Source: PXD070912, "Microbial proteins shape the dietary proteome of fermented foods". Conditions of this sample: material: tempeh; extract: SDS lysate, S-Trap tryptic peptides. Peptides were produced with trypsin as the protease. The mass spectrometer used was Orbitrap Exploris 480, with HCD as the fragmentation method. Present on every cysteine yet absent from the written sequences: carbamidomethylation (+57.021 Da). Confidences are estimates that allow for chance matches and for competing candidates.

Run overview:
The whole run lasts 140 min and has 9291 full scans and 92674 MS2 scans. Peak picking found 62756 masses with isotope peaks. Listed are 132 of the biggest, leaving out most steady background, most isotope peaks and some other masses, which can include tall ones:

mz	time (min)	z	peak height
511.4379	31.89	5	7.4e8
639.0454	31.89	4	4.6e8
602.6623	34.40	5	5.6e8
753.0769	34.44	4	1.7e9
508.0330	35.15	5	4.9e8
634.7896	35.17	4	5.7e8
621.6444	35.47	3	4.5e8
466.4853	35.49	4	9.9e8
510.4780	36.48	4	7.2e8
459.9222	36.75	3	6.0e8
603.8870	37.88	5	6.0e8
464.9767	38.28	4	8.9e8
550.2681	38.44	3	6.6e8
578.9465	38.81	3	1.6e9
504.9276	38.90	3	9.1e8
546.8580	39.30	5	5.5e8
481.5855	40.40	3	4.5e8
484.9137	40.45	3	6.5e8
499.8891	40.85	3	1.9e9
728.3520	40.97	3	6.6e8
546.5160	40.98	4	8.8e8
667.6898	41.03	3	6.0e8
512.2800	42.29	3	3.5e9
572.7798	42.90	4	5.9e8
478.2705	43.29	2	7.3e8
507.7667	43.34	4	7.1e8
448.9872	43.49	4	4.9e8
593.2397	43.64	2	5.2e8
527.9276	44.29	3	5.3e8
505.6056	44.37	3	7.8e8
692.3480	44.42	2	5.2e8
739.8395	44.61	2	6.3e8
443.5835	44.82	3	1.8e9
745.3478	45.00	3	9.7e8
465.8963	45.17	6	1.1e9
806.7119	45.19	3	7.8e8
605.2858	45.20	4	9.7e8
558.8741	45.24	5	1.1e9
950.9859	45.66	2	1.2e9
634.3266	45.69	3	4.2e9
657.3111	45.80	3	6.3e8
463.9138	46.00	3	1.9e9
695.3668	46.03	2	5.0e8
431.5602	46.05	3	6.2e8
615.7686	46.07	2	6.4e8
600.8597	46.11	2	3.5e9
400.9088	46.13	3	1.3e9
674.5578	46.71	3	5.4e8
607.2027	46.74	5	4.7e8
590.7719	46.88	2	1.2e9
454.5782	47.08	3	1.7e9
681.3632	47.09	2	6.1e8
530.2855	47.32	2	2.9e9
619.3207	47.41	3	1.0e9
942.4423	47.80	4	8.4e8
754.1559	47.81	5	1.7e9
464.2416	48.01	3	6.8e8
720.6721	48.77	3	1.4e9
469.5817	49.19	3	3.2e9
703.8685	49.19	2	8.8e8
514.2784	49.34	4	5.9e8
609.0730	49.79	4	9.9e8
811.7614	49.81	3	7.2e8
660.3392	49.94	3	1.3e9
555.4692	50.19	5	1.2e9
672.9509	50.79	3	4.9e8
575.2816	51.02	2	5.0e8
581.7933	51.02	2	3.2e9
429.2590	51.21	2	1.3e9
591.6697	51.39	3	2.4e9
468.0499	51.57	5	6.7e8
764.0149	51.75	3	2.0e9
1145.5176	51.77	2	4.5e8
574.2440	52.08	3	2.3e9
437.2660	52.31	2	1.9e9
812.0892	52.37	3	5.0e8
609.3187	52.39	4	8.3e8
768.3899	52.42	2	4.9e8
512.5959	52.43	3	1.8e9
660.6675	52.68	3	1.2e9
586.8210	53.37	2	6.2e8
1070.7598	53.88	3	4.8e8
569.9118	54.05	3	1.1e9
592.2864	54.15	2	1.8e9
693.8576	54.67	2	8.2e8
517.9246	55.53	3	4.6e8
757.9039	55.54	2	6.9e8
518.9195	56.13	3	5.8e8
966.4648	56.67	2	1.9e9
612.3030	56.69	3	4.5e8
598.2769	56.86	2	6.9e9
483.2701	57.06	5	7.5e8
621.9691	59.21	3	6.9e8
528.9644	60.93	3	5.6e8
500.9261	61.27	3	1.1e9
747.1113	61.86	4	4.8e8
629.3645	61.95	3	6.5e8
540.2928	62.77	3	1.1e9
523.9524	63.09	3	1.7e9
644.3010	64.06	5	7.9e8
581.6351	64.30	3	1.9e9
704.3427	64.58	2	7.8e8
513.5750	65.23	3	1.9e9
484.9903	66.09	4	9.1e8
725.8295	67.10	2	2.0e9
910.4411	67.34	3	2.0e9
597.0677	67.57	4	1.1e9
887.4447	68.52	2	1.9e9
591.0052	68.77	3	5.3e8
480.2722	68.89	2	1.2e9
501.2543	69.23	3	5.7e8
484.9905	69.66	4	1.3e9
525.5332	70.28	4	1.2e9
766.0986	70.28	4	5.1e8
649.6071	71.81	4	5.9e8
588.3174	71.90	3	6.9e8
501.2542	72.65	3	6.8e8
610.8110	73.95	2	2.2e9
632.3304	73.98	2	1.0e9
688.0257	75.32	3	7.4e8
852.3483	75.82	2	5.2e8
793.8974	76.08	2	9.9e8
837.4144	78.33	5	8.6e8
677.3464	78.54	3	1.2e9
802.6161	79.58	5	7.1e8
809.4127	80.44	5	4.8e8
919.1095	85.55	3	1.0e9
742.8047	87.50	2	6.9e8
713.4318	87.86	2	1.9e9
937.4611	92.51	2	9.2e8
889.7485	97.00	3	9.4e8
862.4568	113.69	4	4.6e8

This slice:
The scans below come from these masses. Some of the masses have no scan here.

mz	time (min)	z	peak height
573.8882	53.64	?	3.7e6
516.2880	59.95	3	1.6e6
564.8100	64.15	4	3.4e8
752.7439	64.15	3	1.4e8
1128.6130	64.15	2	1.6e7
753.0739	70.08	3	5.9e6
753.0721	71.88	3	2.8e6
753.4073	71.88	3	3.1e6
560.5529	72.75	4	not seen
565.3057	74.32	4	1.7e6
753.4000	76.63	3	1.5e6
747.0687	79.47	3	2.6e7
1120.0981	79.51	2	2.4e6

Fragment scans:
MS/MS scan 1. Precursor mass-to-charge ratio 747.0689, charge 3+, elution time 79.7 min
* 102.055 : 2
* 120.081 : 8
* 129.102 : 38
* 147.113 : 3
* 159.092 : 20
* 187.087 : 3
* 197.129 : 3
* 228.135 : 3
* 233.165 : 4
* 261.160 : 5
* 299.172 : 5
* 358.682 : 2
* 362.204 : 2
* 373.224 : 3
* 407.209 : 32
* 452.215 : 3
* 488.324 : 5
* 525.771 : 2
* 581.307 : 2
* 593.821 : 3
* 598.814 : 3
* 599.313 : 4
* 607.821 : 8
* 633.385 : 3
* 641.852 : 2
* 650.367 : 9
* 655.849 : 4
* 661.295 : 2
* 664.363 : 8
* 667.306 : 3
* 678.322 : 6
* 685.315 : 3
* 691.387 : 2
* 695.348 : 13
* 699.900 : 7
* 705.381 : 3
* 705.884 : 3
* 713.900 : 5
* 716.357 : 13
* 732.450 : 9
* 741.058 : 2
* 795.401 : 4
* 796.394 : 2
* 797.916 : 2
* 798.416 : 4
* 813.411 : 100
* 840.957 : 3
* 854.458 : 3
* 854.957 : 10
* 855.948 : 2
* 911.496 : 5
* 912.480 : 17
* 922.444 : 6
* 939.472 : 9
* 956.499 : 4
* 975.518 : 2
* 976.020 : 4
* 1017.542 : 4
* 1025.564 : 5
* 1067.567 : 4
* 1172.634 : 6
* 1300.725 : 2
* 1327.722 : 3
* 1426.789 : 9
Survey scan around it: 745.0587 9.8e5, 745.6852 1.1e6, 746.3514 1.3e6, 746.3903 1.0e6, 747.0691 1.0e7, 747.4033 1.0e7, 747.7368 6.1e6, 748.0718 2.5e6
Candidates:
1. [-17.0265]-QIKNNNPFKFLVPPQESQK (confidence 99%)
Marked peaks: 102.055 immonium E, 120.081 immonium F, 129.102 y1-H2O, 147.113 y1, 197.129 a2, 233.165 internal-FL-CO, 261.160 internal-FL, 358.682 y6^2, 362.204 y3, 373.224 internal-PFK, 407.209 y7^2, 452.215 internal-PPQE, 488.324 internal-KFLV, 525.771 b9-NH3^2, 581.307 b5, 598.814 b10-H2O^2, 599.313 b10-NH3^2, 607.821 b10^2, 655.849 b11-NH3^2, 664.363 b11^2, 667.306 internal-PPQESQ, 678.322 b6-NH3, 695.348 b6, 705.381 b12-NH3^2, 705.884 b12-NH3^2+i, 713.900 b12^2, 716.357 y6, 732.450 internal-PFKFLV, 741.058 prec-H2O^3, 795.401 y7-H2O, 813.411 y7, 912.480 y8, 922.444 b8-NH3, 939.472 b8, 1025.564 y9, 1067.567 b9, 1172.634 y10, 1300.725 y11, 1327.722 b11, 1426.789 b12

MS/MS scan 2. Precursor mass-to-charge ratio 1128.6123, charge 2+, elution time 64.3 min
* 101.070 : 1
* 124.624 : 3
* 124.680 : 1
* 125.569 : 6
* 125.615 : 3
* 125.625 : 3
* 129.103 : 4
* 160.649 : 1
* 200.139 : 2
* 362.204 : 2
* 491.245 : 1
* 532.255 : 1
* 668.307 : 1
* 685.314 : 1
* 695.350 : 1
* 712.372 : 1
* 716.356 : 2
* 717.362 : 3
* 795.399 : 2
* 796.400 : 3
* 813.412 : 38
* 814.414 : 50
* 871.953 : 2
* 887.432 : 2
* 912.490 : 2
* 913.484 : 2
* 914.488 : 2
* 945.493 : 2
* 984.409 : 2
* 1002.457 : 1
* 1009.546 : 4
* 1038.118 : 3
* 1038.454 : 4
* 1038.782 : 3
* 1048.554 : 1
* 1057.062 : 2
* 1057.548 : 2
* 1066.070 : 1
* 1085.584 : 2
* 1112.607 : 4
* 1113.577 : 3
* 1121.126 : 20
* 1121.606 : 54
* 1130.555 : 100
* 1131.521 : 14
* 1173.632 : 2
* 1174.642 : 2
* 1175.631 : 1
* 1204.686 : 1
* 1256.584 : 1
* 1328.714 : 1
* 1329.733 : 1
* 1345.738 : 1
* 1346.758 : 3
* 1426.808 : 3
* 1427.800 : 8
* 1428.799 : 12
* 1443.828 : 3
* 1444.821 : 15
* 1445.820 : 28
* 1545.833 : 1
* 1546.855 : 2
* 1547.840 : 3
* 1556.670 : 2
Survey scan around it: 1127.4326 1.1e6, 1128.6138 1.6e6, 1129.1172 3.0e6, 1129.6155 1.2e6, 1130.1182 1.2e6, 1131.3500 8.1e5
Relative to scan 1, the neutral mass is about 17.03 Da heavier. The peaks in common include scan 1's y3, y6, y7 and y8. Shifted by that mass: scan 1's b6 to 712.372, b12 to 1443.828.
Candidates:
1. QIKNNNPFKFLVPPQESQK (confidence 90%)
Marked peaks: 101.070 a1, 129.103 y1-H2O, 362.204 y3, 491.245 y4, 695.350 b6-NH3, 712.372 b6, 716.356 y6, 795.399 y7-H2O, 813.412 y7, 912.490 y8, 1426.808 b12-NH3, 1443.828 b12

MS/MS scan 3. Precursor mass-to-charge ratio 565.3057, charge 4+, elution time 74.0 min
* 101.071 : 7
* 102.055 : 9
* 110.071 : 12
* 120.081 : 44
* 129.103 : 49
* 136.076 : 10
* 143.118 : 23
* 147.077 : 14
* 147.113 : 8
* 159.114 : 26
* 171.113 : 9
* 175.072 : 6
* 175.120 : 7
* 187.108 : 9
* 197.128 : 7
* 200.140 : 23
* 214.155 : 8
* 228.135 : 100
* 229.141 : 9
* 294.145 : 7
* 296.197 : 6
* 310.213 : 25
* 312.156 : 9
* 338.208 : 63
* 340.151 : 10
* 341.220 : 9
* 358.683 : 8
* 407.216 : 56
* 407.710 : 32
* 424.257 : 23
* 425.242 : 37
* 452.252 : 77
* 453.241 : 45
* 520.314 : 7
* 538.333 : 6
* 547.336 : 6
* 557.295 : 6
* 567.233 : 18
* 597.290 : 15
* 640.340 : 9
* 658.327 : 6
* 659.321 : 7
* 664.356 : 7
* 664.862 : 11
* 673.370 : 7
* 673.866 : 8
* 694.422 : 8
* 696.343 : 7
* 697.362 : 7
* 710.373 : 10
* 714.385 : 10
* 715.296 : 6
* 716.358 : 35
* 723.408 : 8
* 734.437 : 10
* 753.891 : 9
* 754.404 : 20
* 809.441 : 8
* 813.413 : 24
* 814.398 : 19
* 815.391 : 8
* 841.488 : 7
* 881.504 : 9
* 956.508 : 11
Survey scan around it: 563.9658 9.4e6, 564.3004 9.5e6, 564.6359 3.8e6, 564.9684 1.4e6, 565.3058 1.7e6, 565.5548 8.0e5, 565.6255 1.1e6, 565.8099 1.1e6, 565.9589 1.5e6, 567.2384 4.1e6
Candidates:
1. QIKNN[+0.9840]NPFKFLVPPQESQK with an M+1 precursor (confidence 20%)
2. Q[+0.9840]IKNNNPFKFLVPPQESQK with an M+1 precursor (confidence 5%)
Marked peaks for the first candidate: 101.071 a1, 102.055 immonium E, 120.081 immonium F, 129.103 y1-H2O, 147.113 y1, 214.155 a2, 310.213 internal-LVP, 358.683 y6^2, 407.216 y7^2, 664.356 b11-H2O^2, 664.862 b11-NH3^2, 673.370 b11^2, 673.866 b11^2+i, 696.343 b6-NH3, 710.373 y18^3, 714.385 b12-NH3^2, 716.358 y6, 813.413 y7

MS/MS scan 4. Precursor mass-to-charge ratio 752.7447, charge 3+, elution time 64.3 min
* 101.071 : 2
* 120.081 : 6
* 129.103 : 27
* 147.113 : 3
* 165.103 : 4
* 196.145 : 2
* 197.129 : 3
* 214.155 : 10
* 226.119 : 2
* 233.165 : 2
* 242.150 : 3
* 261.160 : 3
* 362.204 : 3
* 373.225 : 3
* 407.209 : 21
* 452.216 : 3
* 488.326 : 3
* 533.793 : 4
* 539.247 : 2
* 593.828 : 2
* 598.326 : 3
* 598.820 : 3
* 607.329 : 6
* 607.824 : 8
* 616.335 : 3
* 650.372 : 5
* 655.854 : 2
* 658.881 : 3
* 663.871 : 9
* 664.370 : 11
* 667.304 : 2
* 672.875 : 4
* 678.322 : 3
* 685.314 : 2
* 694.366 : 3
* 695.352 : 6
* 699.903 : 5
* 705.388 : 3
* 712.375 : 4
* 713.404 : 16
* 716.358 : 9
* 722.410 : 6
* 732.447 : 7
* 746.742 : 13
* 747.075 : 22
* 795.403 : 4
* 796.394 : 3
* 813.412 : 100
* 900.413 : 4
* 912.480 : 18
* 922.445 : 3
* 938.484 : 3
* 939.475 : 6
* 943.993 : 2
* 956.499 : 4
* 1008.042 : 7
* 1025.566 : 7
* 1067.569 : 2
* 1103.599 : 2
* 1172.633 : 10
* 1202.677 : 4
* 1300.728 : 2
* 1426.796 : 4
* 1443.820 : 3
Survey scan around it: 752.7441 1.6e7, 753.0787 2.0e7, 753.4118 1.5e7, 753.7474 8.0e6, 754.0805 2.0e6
Same neutral mass as scan 2, at another charge and at about the same time. Recurring here: scan 2's b6, b12, y3, y6, y7 and y8.
Candidates:
1. QIKNNNPFKFLVPPQESQK (confidence 99%)
Marked peaks: 101.071 a1, 120.081 immonium F, 129.103 y1-H2O, 147.113 y1, 197.129 internal-VP, 214.155 a2, 226.119 internal-PQ, 233.165 internal-FL-CO, 242.150 b2, 261.160 internal-FL, 362.204 y3, 373.225 internal-PFK, 407.209 y7^2, 452.216 internal-PPQE, 488.326 internal-KFLV, 533.793 b9-H2O^2, 539.247 internal-PPQES, 598.326 b5, 607.329 b10-H2O^2, 607.824 b10-NH3^2, 616.335 b10^2, 663.871 b11-H2O^2, 664.370 b11-H2O^2+i, 667.304 internal-PPQESQ, 672.875 b11^2, 694.366 b6-H2O, 695.352 b6-NH3, 712.375 b6, 713.404 b12-H2O^2, 716.358 y6, 722.410 b12^2, 732.447 internal-PFKFLV, 746.742 prec-H2O^3, 747.075 prec-NH3^3, 795.403 y7-H2O, 813.412 y7, 912.480 y8, 938.484 b8-H2O, 939.475 b8-NH3, 943.993 y16^2, 956.499 b8, 1008.042 y17^2, 1025.566 y9, 1067.569 b9-NH3, 1172.633 y10, 1300.728 y11, 1426.796 b12-NH3, 1443.820 b12

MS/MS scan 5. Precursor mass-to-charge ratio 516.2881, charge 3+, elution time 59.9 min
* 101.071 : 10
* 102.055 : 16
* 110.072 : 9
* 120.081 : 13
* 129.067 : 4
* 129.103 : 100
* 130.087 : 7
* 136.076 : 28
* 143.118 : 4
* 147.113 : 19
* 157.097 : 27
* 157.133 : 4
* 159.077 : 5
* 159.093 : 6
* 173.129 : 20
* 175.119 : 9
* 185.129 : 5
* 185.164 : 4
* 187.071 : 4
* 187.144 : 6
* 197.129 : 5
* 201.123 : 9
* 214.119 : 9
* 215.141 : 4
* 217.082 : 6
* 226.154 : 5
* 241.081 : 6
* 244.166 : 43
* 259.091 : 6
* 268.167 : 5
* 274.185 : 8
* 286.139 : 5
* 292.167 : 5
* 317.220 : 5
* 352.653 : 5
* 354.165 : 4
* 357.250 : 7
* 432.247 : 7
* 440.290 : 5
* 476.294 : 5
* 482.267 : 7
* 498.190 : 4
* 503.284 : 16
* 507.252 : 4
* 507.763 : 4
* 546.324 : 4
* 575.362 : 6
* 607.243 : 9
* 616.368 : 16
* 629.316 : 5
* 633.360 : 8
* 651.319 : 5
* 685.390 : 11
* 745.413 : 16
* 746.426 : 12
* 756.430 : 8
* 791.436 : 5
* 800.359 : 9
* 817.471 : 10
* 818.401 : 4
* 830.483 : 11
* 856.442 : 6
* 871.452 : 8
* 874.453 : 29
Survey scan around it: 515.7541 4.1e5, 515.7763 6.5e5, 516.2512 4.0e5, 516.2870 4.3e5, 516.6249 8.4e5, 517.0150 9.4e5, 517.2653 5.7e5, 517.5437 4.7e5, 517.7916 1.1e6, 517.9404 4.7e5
Candidates:
1. YKALVTDADNVIPK (confidence 99%)
Marked peaks: 129.103 y1-H2O, 130.087 y1-NH3, 136.076 immonium Y, 147.113 y1, 226.154 y2-H2O, 244.166 y2, 292.167 b2, 357.250 y3, 476.294 b4, 575.362 b5, 685.390 y6, 756.430 y7, 791.436 b7, 871.452 y8

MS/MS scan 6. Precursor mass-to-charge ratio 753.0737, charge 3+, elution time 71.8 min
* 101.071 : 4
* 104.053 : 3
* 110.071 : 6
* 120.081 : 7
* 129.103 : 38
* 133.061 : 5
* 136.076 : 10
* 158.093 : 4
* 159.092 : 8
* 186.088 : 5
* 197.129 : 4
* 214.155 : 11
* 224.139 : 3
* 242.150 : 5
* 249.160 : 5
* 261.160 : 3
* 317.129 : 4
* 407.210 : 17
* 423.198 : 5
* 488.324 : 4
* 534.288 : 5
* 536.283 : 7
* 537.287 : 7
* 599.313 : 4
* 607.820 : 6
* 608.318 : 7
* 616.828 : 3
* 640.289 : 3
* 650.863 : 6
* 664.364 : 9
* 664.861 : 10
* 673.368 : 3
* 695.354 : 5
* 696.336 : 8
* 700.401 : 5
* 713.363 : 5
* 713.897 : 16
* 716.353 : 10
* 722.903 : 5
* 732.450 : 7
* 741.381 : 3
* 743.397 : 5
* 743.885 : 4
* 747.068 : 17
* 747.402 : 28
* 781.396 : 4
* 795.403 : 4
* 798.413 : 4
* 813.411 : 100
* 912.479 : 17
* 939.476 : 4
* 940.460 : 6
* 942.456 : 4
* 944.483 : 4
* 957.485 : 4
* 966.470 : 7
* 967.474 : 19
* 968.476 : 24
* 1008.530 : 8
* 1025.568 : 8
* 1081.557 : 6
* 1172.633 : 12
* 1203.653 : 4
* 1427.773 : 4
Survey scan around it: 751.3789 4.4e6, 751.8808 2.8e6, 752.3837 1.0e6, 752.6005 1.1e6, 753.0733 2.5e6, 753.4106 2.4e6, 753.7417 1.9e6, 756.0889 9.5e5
Candidates:
1. QIKNN[+0.9840]NPFKFLVPPQESQK (confidence 45%)
2. QIKN[+0.9840]NNPFKFLVPPQESQK (confidence 45%)
3. QIKNNN[+0.9840]PFKFLVPPQESQK (confidence 5%)
These differ only in where the modification sits.
Marked peaks for the first candidate: 101.071 a1, 120.081 immonium F, 129.103 y1-H2O, 197.129 internal-VP, 214.155 a2, 224.139 b2-H2O, 242.150 b2, 261.160 internal-FL, 407.210 y7^2, 488.324 internal-KFLV, 534.288 b9-H2O^2, 599.313 b5, 607.820 b10-H2O^2, 608.318 b10-NH3^2, 616.828 b10^2, 650.863 y11^2, 664.364 b11-H2O^2, 664.861 b11-NH3^2, 673.368 b11^2, 695.354 b6-H2O, 696.336 b6-NH3, 713.363 b6, 713.897 b12-H2O^2, 716.353 y6, 722.903 b12^2, 732.450 internal-PFKFLV, 747.068 prec-H2O^3, 747.402 prec-NH3^3, 795.403 y7-H2O, 813.411 y7, 912.479 y8, 939.476 b8-H2O, 940.460 b8-NH3, 944.483 y16^2, 957.485 b8, 1008.530 y17^2, 1025.568 y9, 1172.633 y10, 1427.773 b12-NH3

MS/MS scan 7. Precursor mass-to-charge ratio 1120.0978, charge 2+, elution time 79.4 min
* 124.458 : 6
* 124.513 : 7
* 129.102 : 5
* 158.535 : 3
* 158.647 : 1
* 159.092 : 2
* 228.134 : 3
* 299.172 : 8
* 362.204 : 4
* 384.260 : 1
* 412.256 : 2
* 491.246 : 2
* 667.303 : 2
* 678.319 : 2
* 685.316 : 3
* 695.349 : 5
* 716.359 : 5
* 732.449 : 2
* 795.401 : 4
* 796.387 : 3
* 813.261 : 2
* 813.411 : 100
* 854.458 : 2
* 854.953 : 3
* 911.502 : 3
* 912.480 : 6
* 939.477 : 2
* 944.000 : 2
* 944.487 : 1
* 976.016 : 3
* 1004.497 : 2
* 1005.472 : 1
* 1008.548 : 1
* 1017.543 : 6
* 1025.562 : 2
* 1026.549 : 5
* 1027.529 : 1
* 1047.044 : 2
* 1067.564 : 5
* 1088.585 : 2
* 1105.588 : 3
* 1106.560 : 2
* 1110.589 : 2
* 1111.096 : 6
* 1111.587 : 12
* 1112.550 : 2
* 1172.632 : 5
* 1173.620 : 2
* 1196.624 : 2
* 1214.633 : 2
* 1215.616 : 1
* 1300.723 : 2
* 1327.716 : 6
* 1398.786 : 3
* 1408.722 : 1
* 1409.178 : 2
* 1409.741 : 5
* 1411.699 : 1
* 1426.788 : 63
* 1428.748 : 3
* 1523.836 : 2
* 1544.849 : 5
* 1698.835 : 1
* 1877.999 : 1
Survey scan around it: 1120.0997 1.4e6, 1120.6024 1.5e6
Same neutral mass as scan 1, at another charge and at about the same time. Shared peaks include scan 1's b12, y3, y6, y7, y8, y9, y10 and y11.
Candidates:
1. [-17.0265]-QIKNNNPFKFLVPPQESQK (confidence 99%)
Marked peaks: 129.102 y1-H2O, 362.204 y3, 491.246 y4, 667.303 internal-PPQESQ, 678.319 b6-NH3, 695.349 b6, 716.359 y6, 732.449 internal-PFKFLV, 795.401 y7-H2O, 796.387 y7-NH3, 813.411 y7, 912.480 y8, 939.477 b8, 944.000 y16^2, 1025.562 y9, 1047.044 b18^2, 1067.564 b9, 1111.096 prec-H2O^2, 1111.587 prec-NH3^2, 1172.632 y10, 1196.624 b10-H2O, 1214.633 b10, 1300.723 y11, 1327.716 b11, 1398.786 a12, 1426.788 b12, 1523.836 b13, 1544.849 y13, 1877.999 b16

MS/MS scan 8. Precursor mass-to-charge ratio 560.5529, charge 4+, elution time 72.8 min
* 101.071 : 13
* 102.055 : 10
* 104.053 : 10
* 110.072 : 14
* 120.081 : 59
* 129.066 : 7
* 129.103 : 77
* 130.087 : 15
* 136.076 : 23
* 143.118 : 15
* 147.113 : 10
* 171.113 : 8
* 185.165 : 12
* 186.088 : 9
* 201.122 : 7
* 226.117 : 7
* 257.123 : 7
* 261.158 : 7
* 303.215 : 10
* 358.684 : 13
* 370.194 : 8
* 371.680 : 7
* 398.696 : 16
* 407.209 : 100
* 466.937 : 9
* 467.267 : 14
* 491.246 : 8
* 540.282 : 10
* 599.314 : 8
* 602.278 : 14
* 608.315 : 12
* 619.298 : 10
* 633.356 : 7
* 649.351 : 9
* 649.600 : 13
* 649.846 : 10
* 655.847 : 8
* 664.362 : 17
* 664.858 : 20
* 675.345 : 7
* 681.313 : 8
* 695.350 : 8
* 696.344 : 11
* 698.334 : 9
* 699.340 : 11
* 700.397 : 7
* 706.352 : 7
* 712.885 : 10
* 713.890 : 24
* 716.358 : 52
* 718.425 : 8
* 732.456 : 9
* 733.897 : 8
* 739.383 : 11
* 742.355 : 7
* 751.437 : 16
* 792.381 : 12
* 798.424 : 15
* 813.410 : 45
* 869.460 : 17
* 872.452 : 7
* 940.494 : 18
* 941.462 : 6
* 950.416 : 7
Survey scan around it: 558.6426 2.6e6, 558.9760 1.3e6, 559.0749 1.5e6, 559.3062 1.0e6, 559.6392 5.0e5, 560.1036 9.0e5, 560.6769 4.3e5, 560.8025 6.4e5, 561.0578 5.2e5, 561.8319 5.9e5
The same neutral mass as scan 7, at another charge, but 7 min earlier. Shared peaks include scan 7's b6, y4, y6 and y7.
Candidates:
1. [-17.0265]-QIKNNNPFKFLVPPQESQK (confidence 90%)
Marked peaks: 101.071 immonium Q, 102.055 immonium E, 120.081 immonium F, 129.103 y1-H2O, 130.087 y1-NH3, 147.113 y1, 226.117 internal-PQ, 261.158 internal-FL, 358.684 y6^2, 398.696 y7-NH3^2, 407.209 y7^2, 467.267 b4, 491.246 y4, 602.278 y5-NH3, 619.298 y5, 655.847 b11-NH3^2, 664.362 b11^2, 664.858 b11^2+i, 695.350 b6, 713.890 b12^2, 716.358 y6, 813.410 y7

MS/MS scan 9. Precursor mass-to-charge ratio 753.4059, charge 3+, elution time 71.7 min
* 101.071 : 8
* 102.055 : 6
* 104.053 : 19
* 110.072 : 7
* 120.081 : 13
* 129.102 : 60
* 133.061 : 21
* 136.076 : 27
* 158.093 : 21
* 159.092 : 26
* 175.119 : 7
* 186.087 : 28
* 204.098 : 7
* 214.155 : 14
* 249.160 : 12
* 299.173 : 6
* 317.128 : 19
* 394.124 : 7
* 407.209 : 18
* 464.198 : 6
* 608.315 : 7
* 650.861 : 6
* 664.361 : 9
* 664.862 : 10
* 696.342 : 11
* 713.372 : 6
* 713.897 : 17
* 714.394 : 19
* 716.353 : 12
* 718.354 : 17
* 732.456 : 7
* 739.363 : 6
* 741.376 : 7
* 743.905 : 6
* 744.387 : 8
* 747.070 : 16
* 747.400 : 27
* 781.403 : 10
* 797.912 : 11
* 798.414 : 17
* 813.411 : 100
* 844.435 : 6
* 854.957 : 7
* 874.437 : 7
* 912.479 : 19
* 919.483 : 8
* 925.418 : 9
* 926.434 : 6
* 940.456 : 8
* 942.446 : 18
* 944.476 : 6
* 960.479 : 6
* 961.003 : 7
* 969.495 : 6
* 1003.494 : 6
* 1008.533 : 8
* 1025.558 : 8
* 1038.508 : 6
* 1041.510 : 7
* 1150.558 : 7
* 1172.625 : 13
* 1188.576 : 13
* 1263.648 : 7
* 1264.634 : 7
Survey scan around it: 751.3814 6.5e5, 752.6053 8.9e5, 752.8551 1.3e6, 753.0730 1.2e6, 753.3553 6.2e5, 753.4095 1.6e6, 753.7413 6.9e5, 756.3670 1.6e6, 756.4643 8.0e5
Candidates:
1. QIKNNN[+0.9840]PFKFLVPPQESQK with an M+1 precursor (confidence 85%)
Marked peaks: 101.071 a1, 102.055 immonium E, 120.081 immonium F, 129.102 y1-H2O, 214.155 a2, 407.209 y7^2, 608.315 b10-NH3^2, 650.861 y11^2, 664.361 b11-H2O^2, 664.862 b11-NH3^2, 696.342 b6-NH3, 713.897 b12-H2O^2, 714.394 b12-NH3^2, 716.353 y6, 747.070 prec-H2O^3, 747.400 prec-NH3^3, 813.411 y7, 912.479 y8, 940.456 b8-NH3, 944.476 y16^2, 1008.533 y17^2, 1025.558 y9, 1172.625 y10

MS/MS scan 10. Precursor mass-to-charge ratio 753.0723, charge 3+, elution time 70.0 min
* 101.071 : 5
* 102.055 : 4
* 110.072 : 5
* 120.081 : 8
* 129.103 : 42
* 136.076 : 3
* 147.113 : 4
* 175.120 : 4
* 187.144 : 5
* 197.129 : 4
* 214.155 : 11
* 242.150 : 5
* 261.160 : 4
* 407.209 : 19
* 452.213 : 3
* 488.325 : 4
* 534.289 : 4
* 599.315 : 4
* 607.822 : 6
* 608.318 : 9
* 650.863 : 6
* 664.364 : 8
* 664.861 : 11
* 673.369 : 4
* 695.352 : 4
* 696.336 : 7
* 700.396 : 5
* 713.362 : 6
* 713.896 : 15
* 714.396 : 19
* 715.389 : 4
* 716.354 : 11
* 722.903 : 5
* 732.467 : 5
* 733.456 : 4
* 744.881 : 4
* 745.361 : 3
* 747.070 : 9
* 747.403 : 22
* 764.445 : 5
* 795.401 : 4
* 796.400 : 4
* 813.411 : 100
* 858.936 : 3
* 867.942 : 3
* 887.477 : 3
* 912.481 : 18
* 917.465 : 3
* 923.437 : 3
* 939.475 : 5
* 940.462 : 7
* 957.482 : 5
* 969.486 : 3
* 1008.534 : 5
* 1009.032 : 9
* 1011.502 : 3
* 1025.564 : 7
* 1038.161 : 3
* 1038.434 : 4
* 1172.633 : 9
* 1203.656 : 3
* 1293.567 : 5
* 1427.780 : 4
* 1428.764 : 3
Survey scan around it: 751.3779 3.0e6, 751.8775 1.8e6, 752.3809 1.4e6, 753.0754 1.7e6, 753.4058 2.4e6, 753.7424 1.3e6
Compared with scan 4, the neutral mass is about 0.98 Da heavier. Shared peaks include scan 4's b2, y1, y6, y7, y7^2, y8, y9 and y10. Shifted by that mass, divided by the ion's charge: scan 4's b5 to 599.315, b6 to 713.362, b8 to 957.482, b11^2 to 673.369, b12^2 to 722.903.
Candidates:
1. QIKNN[+0.9840]NPFKFLVPPQESQK (confidence 60%)
2. QIKN[+0.9840]NNPFKFLVPPQESQK (confidence 30%)
These differ only in where the modification sits.
Marked peaks for the first candidate: 101.071 a1, 102.055 immonium E, 120.081 immonium F, 129.103 y1-H2O, 147.113 y1, 197.129 internal-VP, 214.155 a2, 242.150 b2, 261.160 internal-FL, 407.209 y7^2, 452.213 internal-PPQE, 488.325 internal-KFLV, 534.289 b9-H2O^2, 599.315 b5, 607.822 b10-H2O^2, 608.318 b10-NH3^2, 650.863 y11^2, 664.364 b11-H2O^2, 664.861 b11-NH3^2, 673.369 b11^2, 695.352 b6-H2O, 696.336 b6-NH3, 713.362 b6, 713.896 b12-H2O^2, 714.396 b12-NH3^2, 716.354 y6, 722.903 b12^2, 747.070 prec-H2O^3, 747.403 prec-NH3^3, 795.401 y7-H2O, 813.411 y7, 912.481 y8, 939.475 b8-H2O, 940.462 b8-NH3, 957.482 b8, 1008.534 y17^2, 1009.032 y17^2+i, 1025.564 y9, 1172.633 y10, 1427.780 b12-NH3

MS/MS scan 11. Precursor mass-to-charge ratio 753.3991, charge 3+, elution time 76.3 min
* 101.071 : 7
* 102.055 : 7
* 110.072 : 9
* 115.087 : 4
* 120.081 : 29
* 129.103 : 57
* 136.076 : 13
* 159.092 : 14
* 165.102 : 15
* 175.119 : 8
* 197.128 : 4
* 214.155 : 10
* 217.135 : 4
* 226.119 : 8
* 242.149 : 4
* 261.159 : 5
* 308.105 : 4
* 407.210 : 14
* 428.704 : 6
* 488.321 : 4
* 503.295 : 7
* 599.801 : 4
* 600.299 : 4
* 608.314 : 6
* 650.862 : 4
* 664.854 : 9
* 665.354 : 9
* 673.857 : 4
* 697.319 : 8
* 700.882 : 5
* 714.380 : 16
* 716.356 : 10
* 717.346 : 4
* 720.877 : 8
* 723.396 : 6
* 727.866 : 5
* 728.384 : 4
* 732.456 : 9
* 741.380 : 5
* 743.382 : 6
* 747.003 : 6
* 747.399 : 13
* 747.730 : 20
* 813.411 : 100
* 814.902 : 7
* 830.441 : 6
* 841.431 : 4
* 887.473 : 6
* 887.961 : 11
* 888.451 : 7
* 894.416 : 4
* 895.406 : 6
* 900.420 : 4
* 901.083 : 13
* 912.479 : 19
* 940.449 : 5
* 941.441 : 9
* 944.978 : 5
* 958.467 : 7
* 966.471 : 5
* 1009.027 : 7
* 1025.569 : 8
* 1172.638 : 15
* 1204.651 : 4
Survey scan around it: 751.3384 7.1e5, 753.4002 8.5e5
Relative to scan 4, the neutral mass is about 1.96 Da heavier. Recurring here: that scan's b2, y6, y7, y7^2, y8, y9 and y10. Shifted by that mass, divided by the ion's charge: scan 4's b5 to 600.299, b8 to 958.467, b11^2 to 673.857, b12^2 to 723.396, y16^2 to 944.978.
Candidates:
1. QIKN[+0.9840]N[+0.9840]NPFKFLVPPQESQK (confidence 55%)
2. QIKNN[+0.9840]N[+0.9840]PFKFLVPPQESQK (confidence 30%)
3. QIKN[+0.9840]NN[+0.9840]PFKFLVPPQESQK (confidence 15%)
These differ only in where the modification sits.
Marked peaks for the first candidate: 101.071 a1, 102.055 immonium E, 120.081 immonium F, 129.103 y1-H2O, 197.128 internal-VP, 214.155 a2, 226.119 internal-PQ, 242.149 b2, 261.159 internal-FL, 407.210 y7^2, 488.321 internal-KFLV, 600.299 b5, 608.314 b10-H2O^2, 650.862 y11^2, 664.854 b11-H2O^2, 665.354 b11-NH3^2, 673.857 b11^2, 697.319 b6-NH3, 714.380 b12-H2O^2, 716.356 y6, 723.396 b12^2, 747.399 prec-H2O^3, 747.730 prec-NH3^3, 813.411 y7, 887.473 y15^2, 912.479 y8, 940.449 b8-H2O, 941.441 b8-NH3, 944.978 y16^2, 958.467 b8, 1009.027 y17^2, 1025.569 y9, 1172.638 y10

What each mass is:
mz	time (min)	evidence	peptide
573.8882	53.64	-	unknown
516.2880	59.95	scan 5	YKALVTDADNVIPK
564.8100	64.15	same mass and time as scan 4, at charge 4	QIKNNNPFKFLVPPQESQK
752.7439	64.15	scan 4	QIKNNNPFKFLVPPQESQK
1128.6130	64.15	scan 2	QIKNNNPFKFLVPPQESQK
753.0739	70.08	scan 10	QIKNN[+0.9840]NPFKFLVPPQESQK (site uncertain)
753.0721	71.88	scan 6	QIKNN[+0.9840]NPFKFLVPPQESQK (site uncertain)
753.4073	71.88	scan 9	QIKNNN[+0.9840]PFKFLVPPQESQK with an M+1 precursor
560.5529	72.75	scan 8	[-17.0265]-QIKNNNPFKFLVPPQESQK
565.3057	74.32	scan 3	QIKNN[+0.9840]NPFKFLVPPQESQK with an M+1 precursor (only a guess)
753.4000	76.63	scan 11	QIKN[+0.9840]N[+0.9840]NPFKFLVPPQESQK (site uncertain)
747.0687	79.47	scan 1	[-17.0265]-QIKNNNPFKFLVPPQESQK
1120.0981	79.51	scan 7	[-17.0265]-QIKNNNPFKFLVPPQESQK